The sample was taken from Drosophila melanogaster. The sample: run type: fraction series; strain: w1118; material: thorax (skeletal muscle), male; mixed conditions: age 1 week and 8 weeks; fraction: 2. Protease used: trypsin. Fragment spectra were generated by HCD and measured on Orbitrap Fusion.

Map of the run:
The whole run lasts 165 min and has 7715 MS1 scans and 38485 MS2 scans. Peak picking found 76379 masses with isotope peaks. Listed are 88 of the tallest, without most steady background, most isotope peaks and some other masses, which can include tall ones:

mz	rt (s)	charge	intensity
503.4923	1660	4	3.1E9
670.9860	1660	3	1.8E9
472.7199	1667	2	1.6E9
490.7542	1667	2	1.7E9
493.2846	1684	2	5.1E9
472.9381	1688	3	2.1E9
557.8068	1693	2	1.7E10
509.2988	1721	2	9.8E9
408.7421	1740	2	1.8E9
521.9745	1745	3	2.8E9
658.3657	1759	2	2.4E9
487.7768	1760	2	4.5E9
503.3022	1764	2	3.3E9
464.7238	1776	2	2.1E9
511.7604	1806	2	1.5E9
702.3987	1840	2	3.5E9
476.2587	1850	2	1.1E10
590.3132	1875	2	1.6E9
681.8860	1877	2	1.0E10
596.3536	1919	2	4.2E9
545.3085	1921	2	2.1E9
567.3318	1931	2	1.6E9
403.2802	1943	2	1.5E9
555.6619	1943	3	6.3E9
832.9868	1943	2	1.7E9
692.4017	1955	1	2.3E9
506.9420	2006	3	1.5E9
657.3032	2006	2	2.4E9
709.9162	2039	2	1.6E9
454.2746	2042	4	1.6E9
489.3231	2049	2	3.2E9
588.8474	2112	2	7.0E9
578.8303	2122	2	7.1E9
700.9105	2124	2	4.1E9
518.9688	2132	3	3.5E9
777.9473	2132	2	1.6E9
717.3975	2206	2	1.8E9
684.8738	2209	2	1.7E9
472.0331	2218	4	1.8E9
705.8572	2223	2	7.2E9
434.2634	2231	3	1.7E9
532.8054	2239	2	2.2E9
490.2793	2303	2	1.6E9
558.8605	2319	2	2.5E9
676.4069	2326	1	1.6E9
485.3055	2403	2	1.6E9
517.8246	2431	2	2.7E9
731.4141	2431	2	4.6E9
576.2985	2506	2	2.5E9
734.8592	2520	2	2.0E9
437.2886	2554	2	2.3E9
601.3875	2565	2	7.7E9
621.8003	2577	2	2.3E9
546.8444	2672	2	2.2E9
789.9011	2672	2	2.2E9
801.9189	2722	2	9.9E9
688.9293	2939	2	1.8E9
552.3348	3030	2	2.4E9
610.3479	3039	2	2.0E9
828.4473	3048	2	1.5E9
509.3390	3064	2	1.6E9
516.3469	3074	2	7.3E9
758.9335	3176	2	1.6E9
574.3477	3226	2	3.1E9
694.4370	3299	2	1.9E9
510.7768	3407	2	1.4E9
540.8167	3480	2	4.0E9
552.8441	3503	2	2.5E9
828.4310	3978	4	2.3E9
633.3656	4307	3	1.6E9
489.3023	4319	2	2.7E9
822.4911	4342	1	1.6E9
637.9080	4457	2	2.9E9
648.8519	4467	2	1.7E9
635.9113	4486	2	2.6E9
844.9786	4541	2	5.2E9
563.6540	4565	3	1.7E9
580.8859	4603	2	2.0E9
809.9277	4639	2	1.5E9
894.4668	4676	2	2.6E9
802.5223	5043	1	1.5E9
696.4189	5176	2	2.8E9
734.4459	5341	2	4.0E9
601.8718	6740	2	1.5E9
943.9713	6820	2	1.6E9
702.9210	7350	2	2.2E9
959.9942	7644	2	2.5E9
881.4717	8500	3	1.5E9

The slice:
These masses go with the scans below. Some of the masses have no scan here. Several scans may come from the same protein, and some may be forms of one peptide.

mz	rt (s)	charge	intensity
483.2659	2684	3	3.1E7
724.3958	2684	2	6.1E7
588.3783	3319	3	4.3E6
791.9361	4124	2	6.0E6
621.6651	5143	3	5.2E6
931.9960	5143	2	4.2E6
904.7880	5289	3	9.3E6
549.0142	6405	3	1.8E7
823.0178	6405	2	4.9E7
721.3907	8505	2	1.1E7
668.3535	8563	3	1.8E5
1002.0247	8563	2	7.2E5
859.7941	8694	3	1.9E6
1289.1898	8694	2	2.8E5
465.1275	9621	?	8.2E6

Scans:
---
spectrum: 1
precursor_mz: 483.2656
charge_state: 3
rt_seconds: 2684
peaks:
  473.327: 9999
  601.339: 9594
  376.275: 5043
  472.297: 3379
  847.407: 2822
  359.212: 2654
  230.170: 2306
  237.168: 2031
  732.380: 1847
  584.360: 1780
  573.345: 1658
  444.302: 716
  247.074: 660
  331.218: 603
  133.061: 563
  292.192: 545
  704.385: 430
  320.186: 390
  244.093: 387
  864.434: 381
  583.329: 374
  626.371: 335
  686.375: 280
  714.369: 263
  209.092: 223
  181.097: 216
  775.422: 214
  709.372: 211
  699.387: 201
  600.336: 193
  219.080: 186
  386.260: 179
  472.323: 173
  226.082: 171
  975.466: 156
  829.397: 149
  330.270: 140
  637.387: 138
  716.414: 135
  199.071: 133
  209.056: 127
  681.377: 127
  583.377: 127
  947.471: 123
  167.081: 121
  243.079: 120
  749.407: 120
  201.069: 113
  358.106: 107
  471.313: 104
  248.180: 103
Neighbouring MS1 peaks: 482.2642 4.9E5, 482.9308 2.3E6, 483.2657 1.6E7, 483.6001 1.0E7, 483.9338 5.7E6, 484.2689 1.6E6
Best match: [TMT6plex]-ELEMDQPK[TMT6plex] - 99%
From: Intermembrane lipid transfer protein Vps13 (Vps13, A1Z713)
Fragment ions:
y1	376.275
y2	473.327
y2(2+)	237.168
y4	716.414
b1	359.212
b2	472.297
b3	601.339
b4	732.380
b5	847.407
b6	975.466
y3-18	583.377
y3-17	584.360
y4-17	699.387
b3-18	583.329
b4-18	714.369
b5-18	829.397
a1	331.218
a2	444.302
a3	573.345
a4	704.385
a6	947.471
internal MD-28	219.080
internal DQ	244.093
internal MD	247.074
cleaved tag	230.170

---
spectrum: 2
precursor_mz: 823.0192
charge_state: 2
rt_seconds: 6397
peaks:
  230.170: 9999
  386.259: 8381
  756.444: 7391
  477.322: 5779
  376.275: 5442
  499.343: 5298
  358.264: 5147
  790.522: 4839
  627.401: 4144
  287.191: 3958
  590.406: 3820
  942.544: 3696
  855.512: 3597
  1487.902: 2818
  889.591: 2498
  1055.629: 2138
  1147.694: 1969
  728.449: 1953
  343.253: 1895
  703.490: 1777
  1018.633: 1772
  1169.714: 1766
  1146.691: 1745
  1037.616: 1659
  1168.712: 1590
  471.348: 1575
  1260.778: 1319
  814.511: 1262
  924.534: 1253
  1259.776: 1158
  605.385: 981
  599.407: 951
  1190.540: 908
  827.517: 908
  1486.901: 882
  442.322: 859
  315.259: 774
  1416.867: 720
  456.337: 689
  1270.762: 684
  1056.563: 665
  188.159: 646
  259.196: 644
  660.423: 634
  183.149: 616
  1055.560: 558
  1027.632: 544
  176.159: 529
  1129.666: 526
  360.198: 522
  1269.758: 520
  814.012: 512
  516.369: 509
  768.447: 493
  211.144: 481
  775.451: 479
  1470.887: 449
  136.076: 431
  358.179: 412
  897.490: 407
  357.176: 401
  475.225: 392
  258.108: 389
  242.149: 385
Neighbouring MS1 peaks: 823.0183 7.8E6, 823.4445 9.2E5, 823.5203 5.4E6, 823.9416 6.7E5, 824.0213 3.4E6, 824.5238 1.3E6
Best match: [TMT6plex]-GVIQEVSLLTK[TMT6plex] - 99%
From: Transmembrane emp24 domain-containing protein bai (bai, Q8SXY6)
Fragment ions:
y1	376.275
y2	477.322
y3	590.406
y4	703.490
y5	790.522
y6	889.591
y7	1018.633
y8	1146.691
y9	1259.776
b1	287.191
b2	386.259
b3	499.343
b4	627.401
b5	756.444
b6	855.512
b7	942.544
b8	1055.629
b9	1168.712
b10	1269.758
y8-17	1129.666
b7-18	924.534
b8-18	1037.616
a1	259.196
a2	358.264
a3	471.348
a4	599.407
a5	728.449
a6	827.517
a8	1027.632
precursor-18(2+)	814.012
precursor-17(2+)	814.511
internal IQ	242.149
internal QE	258.108
internal QEV	357.176
cleaved tag	230.170
y8+i	1147.694
b9+i	1169.714
y9+i	1260.778
b10+i	1270.762

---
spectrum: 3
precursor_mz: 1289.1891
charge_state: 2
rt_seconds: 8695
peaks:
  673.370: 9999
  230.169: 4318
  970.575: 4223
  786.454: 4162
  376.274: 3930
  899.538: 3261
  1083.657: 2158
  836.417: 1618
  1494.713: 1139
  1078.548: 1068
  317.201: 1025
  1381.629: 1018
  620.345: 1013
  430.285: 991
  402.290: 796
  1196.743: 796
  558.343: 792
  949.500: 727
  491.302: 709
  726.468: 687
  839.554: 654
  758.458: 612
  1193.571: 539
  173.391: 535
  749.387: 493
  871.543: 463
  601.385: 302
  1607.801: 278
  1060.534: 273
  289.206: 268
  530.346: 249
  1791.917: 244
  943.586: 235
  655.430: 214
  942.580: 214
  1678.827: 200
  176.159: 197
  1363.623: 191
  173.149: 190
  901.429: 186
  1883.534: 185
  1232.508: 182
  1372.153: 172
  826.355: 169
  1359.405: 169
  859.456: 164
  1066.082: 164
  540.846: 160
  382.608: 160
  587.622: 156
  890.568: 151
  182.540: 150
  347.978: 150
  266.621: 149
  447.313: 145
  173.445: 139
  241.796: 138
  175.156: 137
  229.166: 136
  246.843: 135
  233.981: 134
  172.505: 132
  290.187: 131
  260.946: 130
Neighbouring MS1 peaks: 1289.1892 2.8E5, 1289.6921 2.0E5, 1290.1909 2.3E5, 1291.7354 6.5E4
Best match: [TMT6plex]-SLQDIIAILGMDELSEEDK[TMT6plex] - 99%
From: ATP synthase subunit beta, mitochondrial (ATPsynbeta, Q05825)
Fragment ions:
y1	376.274
y2	491.302
y3	620.345
y4	749.387
y5	836.417
y6	949.500
y7	1078.548
y8	1193.571
y10	1381.629
y11	1494.713
y12	1607.801
y13	1678.827
y14	1791.917
b1	317.201
b2	430.285
b3	558.343
b4	673.370
b5	786.454
b6	899.538
b7	970.575
b8	1083.657
b9	1196.743
y7-18	1060.534
y10-18	1363.623
a1	289.206
a2	402.290
a3	530.346
a5	758.458
a6	871.543
a7	942.580
cleaved tag	230.169
a7+i	943.586

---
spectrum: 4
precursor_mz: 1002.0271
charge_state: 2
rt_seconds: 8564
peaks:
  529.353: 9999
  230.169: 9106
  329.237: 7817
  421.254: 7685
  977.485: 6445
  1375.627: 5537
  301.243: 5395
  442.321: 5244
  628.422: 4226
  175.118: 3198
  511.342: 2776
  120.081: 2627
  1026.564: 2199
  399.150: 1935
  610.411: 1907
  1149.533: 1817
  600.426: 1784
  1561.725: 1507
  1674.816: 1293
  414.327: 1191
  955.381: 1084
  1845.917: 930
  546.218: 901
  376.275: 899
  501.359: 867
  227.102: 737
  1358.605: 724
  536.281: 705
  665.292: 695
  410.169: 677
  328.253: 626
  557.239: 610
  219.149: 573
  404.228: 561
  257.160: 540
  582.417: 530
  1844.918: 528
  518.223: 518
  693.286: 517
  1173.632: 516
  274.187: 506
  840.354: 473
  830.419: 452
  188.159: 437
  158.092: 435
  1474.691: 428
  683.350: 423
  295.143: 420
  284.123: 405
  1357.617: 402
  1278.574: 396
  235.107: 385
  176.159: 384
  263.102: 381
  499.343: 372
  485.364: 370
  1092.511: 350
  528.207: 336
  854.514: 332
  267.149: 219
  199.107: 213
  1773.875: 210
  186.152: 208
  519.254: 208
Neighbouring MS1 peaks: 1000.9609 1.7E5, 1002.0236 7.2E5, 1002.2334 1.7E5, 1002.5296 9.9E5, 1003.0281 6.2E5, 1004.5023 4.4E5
Best match: [TMT6plex]-VISVPEGDFFFDFVR - 99%
From: Myosin-VIIa (ck, Q9V3Z6)
Fragment ions:
y1	175.118
y2	274.187
y3	421.254
y4	536.281
y5	683.350
y6	830.419
y7	977.485
y8	1092.511
y9	1149.533
y10	1278.574
y11	1375.627
y12	1474.691
y13	1561.725
y14	1674.816
b1	329.237
b2	442.321
b3	529.353
b4	628.422
b6	854.514
b8	1026.564
b9	1173.632
y1-17	158.092
y2-17	257.160
y3-17	404.228
y4-17	519.254
y11-18	1357.617
y11-17	1358.605
b3-18	511.342
b4-18	610.411
a1	301.243
a2	414.327
a3	501.359
a4	600.426
internal PE-28	199.107
internal PE	227.102
internal DF-28	235.107
internal DF	263.102
internal FF-28	267.149
internal PEG	284.123
internal FF	295.143
internal PEGD	399.150
internal DFF	410.169
internal PEGDF	546.218
internal DFFF	557.239
internal PEGDFF	693.286
imm(F)	120.081
cleaved tag	230.169

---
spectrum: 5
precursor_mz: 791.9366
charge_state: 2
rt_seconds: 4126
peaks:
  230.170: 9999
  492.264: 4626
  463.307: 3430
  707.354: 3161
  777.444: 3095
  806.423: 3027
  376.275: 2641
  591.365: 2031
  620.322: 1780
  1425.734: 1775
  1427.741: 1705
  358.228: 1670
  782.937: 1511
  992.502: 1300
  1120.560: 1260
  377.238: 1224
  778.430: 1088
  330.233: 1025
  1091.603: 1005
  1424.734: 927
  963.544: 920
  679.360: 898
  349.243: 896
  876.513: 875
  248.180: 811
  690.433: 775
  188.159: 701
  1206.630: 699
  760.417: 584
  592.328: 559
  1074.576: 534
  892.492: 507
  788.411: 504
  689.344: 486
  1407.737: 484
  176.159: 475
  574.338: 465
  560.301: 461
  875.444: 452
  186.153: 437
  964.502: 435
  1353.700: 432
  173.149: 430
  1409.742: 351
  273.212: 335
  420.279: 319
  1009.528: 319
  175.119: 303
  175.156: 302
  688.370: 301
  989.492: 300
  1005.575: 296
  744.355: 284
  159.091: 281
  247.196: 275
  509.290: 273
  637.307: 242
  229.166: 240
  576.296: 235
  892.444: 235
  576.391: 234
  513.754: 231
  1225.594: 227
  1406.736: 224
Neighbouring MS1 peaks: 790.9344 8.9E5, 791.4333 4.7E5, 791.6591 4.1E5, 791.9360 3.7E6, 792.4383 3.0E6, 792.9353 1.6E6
Best match: [TMT6plex]-FDQSVWQSK[TMT6plex] - 99%
From: Probable arginine--tRNA ligase, mitochondrial (ArgRS-m, Q8SXK2)
Fragment ions:
y1	376.275
y2	463.307
y3	591.365
y4	777.444
y5	876.513
y6	963.544
y7	1091.603
y8	1206.630
b1	377.238
b2	492.264
b3	620.322
b4	707.354
b5	806.423
b6	992.502
b7	1120.560
y3-17	574.338
y4-17	760.417
y7-17	1074.576
b4-18	689.344
b5-18	788.411
a1	349.243
a3	592.328
a4	679.360
a5	778.430
a6	964.502
imm(W)	159.091
cleaved tag	230.170

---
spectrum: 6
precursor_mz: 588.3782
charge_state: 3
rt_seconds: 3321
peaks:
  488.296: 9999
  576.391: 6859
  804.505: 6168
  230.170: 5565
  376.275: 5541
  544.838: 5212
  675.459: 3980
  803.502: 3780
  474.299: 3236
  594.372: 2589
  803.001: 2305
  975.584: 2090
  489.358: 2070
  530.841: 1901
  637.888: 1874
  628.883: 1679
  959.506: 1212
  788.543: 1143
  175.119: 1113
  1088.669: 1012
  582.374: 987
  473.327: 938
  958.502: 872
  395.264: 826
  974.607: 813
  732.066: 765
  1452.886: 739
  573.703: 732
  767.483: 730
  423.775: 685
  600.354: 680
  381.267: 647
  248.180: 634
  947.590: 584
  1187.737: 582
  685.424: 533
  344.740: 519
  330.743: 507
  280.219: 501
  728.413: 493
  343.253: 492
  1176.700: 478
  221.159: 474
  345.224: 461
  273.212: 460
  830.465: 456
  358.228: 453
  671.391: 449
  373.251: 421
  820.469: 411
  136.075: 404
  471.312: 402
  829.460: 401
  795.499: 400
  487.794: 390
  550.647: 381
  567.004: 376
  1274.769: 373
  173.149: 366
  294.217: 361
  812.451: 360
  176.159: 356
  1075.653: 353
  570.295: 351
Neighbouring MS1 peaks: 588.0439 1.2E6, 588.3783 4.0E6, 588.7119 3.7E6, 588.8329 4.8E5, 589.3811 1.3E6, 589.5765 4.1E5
Best match: [TMT6plex]-K[TMT6plex]TTGEIVSIK[TMT6plex] - 99%
From: Large ribosomal subunit protein eL20 (RpL18A, P41093)
Fragment ions:
y1	376.275
y2	489.358
y3	576.391
y4	675.459
y5	788.543
y7	974.607
y8	1075.653
y9	1176.700
b1(2+)	294.217
b2(2+)	344.740
b3(2+)	395.264
b4(2+)	423.775
b5	975.584
b5(2+)	488.296
b6	1088.669
b6(2+)	544.838
b7	1187.737
b7(2+)	594.372
b8	1274.769
b8(2+)	637.888
b8-18(2+)	628.883
b9-18(2+)	685.424
a5	947.590
precursor-18(3+)	582.374
cleaved tag	230.170

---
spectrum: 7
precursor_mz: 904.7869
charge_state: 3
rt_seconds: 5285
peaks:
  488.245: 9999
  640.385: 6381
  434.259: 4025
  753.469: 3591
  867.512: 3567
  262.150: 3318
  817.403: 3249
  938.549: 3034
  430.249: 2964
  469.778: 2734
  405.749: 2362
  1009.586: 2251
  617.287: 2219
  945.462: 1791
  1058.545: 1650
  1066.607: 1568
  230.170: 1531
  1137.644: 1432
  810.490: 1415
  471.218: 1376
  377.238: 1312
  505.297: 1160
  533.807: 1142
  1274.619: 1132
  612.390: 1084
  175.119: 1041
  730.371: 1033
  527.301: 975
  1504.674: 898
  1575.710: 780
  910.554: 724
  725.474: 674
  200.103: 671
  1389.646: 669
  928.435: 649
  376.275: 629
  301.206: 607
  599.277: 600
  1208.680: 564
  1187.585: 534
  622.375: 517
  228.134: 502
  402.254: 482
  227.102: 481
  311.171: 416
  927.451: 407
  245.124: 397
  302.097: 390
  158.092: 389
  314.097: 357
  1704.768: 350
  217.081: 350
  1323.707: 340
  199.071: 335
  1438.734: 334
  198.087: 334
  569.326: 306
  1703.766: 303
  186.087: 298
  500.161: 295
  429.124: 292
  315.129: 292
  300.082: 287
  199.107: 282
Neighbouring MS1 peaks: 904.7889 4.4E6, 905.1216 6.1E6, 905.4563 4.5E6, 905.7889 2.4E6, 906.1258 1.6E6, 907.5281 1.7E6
Best match: [TMT6plex]-AEPLLGGAAGAADDSELQSLEPESR - 99%
From: Msr-110, isoform C (Msr-110, Q8IQ63)
Fragment ions:
y1	175.119
y2	262.150
y4	488.245
y5	617.287
y6	730.371
y7	817.403
y8	945.462
y9	1058.545
y10	1187.585
y11	1274.619
y12	1389.646
y13	1504.674
y14	1575.710
y16	1703.766
b1	301.206
b2	430.249
b3	527.301
b4	640.385
b5	753.469
b6	810.490
b7	867.512
b8	938.549
b9	1009.586
b10	1066.607
b11	1137.644
b12	1208.680
b13	1323.707
b14	1438.734
y1-17	158.092
y2-17	245.124
y4-17	471.218
y5-18	599.277
y8-18	927.451
y8-17	928.435
b4-18	622.375
a2	402.254
a4	612.390
a5	725.474
a8	910.554
internal GGA	186.087
internal SE-18	199.071
internal EP-28	199.107
internal GAA	200.103
internal SE	217.081
internal EP	227.102
internal LGG	228.134
internal ADD	302.097
internal GAAD	315.129
cleaved tag	230.170
y16+i	1704.768

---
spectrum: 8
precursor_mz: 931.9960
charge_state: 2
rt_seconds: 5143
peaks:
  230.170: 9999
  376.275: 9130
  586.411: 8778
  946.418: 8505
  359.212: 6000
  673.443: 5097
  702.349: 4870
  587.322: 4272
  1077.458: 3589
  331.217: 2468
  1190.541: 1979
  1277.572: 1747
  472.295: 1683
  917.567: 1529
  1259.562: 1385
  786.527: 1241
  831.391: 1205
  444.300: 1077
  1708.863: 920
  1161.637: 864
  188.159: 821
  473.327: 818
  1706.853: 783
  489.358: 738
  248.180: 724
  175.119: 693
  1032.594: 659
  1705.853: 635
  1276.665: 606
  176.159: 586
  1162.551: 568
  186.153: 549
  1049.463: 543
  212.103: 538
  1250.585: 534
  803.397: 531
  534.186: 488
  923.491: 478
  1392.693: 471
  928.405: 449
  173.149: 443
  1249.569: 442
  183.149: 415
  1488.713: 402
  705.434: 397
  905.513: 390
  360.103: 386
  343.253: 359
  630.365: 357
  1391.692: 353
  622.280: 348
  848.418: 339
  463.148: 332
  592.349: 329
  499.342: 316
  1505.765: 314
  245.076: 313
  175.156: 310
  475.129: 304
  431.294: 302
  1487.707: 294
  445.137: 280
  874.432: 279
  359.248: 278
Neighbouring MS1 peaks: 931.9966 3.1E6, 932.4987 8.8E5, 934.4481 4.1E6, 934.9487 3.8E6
Best match: [TMT6plex]-EIDDEDMLSPIK[TMT6plex] - 99%
From: Transcriptional coactivator yorkie (yki, Q45VV3)
Fragment ions:
y1	376.275
y2	489.358
y3	586.411
y4	673.443
y5	786.527
y6	917.567
y7	1032.594
y8	1161.637
y9	1276.665
y10	1391.692
b1	359.212
b2	472.295
b3	587.322
b4	702.349
b5	831.391
b6	946.418
b7	1077.458
b8	1190.541
b9	1277.572
b11	1487.707
y1-17	359.248
b6-18	928.405
b9-18	1259.562
a1	331.217
a2	444.300
a5	803.397
a7	1049.463
a8	1162.551
internal DE	245.076
internal DDE	360.103
internal DDED	475.129
cleaved tag	230.170
y10+i	1392.693
b11+i	1488.713

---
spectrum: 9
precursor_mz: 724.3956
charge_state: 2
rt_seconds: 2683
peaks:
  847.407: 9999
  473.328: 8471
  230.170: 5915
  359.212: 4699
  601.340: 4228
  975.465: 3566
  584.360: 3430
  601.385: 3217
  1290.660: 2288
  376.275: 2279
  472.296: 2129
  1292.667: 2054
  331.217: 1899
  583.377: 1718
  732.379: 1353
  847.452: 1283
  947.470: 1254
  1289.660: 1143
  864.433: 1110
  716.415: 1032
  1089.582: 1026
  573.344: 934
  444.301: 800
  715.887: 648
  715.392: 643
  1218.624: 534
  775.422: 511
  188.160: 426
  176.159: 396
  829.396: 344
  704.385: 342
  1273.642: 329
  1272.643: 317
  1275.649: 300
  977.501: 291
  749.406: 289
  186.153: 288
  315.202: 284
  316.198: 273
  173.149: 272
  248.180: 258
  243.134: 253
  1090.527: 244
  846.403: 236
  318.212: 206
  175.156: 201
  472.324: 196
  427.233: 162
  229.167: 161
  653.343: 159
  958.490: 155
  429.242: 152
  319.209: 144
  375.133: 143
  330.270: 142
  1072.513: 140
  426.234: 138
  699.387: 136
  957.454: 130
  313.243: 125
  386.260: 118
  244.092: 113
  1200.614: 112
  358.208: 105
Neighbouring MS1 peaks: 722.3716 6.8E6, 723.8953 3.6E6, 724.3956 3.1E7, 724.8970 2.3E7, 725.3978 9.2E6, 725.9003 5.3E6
Same neutral mass as scan 1, at another charge and at about the same time. The peaks in common include scan 1's b2, b3, b4, b5, b6, y1, y2 and y4.
Best match: [TMT6plex]-ELEMDQPK[TMT6plex] - 99%
From: Intermembrane lipid transfer protein Vps13 (Vps13, A1Z713)
Fragment ions:
y1	376.275
y2	473.328
y3	601.385
y4	716.415
y5	847.452
y7	1089.582
b1	359.212
b2	472.296
b3	601.340
b4	732.379
b5	847.407
b6	975.465
b7	1072.513
y3-18	583.377
y3-17	584.360
y4-17	699.387
y6-18	958.490
b5-18	829.396
b6-18	957.454
a1	331.217
a2	444.301
a3	573.344
a4	704.385
a6	947.470
precursor-18(2+)	715.392
precursor-17(2+)	715.887
internal LE	243.134
internal DQ	244.092
internal MDQ	375.133
cleaved tag	230.170

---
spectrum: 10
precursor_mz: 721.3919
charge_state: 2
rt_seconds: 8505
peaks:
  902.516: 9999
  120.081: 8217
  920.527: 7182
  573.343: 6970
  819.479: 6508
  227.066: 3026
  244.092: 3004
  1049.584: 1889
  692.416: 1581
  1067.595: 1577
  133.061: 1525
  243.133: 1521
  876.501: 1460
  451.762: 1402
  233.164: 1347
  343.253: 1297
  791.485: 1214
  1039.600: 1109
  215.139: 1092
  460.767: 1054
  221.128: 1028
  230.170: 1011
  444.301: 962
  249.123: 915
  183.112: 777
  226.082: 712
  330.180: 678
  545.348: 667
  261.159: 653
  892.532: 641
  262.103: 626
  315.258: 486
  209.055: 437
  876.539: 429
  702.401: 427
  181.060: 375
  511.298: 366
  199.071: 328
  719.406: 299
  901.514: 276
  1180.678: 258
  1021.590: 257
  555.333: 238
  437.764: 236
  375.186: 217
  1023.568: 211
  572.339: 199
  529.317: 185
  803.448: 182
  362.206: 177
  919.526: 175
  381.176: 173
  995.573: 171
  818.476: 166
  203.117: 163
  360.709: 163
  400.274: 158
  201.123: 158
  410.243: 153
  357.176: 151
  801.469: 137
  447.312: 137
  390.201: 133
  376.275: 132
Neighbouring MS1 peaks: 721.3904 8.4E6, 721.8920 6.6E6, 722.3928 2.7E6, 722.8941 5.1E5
Best match: [TMT6plex]-LTEFVTFLEN - 99%
From: COP9 signalosome complex subunit 8 (CSN8, Q7KTH8)
Fragment ions:
y1	133.061
y2	262.103
y3	375.186
b1	343.253
b2	444.301
b3	573.343
b5	819.479
b6	920.527
b7	1067.595
b8	1180.678
y2-18	244.092
y3-18	357.176
b3-18	555.333
b4-18	702.401
b5-18	801.469
b6-18	902.516
b7-18	1049.584
a1	315.258
a3	545.348
a5	791.485
a6	892.532
a7	1039.600
internal VT-18	183.112
internal VT	201.123
internal LE-28	215.139
internal TF-28	221.128
internal FL-28	233.164
internal LE	243.133
internal TF	249.123
internal FL	261.159
internal TFL	362.206
internal FLE	390.201
imm(F)	120.081
cleaved tag	230.170

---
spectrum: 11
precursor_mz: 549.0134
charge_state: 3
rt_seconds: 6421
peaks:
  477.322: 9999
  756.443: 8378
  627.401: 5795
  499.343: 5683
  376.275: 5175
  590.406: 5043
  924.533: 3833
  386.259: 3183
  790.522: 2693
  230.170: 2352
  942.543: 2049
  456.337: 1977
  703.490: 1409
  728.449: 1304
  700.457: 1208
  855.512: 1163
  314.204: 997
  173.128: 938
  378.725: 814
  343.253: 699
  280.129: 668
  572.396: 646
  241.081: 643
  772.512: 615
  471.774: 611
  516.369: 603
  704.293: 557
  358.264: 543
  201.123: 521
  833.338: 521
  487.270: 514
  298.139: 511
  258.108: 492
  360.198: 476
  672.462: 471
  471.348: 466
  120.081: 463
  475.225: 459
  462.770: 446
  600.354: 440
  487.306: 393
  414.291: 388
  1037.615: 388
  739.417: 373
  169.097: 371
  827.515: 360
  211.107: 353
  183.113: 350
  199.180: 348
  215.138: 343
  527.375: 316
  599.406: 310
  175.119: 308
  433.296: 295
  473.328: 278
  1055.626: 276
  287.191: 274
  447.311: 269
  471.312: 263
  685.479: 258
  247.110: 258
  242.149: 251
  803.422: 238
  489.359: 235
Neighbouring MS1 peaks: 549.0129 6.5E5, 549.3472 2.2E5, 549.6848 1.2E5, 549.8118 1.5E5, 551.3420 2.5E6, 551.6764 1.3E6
Same neutral mass as scan 2, in a different charge state and at about the same time. The peaks in common include scan 2's b6, b7, b8, y1, y2, y3, y4 and y5.
Best match: [TMT6plex]-GVIQEVSLLTK[TMT6plex] - 99%
From: Transmembrane emp24 domain-containing protein bai (bai, Q8SXY6)
Fragment ions:
y1	376.275
y2	477.322
y3	590.406
y4	703.490
y5	790.522
b1	287.191
b2	386.259
b3	499.343
b4	627.401
b5	756.443
b6	855.512
b7	942.543
b8	1055.626
y3-18	572.396
y4-18	685.479
y5-18	772.512
b5-17	739.417
b7-18	924.533
b8-18	1037.615
a2	358.264
a3	471.348
a4	599.406
a5	728.449
a6	827.515
internal SL-28	173.128
internal SL-18	183.113
internal SL	201.123
internal LT	215.138
internal IQ	242.149
internal QE	258.108
internal SLL	314.204
cleaved tag	230.170

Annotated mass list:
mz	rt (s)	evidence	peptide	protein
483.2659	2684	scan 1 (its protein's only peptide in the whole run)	[TMT6plex]-ELEMDQPK[TMT6plex]	Vps13 (rests on one peptide)
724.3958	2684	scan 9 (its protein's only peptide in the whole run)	[TMT6plex]-ELEMDQPK[TMT6plex]	Vps13 (rests on one peptide)
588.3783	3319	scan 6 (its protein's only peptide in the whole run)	[TMT6plex]-K[TMT6plex]TTGEIVSIK[TMT6plex]	RpL18A (rests on one peptide)
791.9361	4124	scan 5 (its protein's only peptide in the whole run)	[TMT6plex]-FDQSVWQSK[TMT6plex]	ArgRS-m (rests on one peptide)
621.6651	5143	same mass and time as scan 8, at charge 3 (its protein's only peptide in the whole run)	[TMT6plex]-EIDDEDMLSPIK[TMT6plex]	yki (rests on one peptide)
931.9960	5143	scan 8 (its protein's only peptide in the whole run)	[TMT6plex]-EIDDEDMLSPIK[TMT6plex]	yki (rests on one peptide)
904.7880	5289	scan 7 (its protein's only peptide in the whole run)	[TMT6plex]-AEPLLGGAAGAADDSELQSLEPESR	Msr-110 (rests on one peptide)
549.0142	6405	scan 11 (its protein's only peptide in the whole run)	[TMT6plex]-GVIQEVSLLTK[TMT6plex]	bai (rests on one peptide)
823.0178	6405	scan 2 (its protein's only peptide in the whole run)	[TMT6plex]-GVIQEVSLLTK[TMT6plex]	bai (rests on one peptide)
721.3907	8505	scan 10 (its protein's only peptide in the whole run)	[TMT6plex]-LTEFVTFLEN	CSN8 (rests on one peptide)
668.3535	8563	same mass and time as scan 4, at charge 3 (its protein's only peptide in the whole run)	[TMT6plex]-VISVPEGDFFFDFVR	ck (rests on one peptide)
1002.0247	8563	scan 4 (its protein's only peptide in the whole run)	[TMT6plex]-VISVPEGDFFFDFVR	ck (rests on one peptide)
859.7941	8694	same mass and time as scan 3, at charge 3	[TMT6plex]-SLQDIIAILGMDELSEEDK[TMT6plex]	ATPsynbeta
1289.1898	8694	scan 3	[TMT6plex]-SLQDIIAILGMDELSEEDK[TMT6plex]	ATPsynbeta
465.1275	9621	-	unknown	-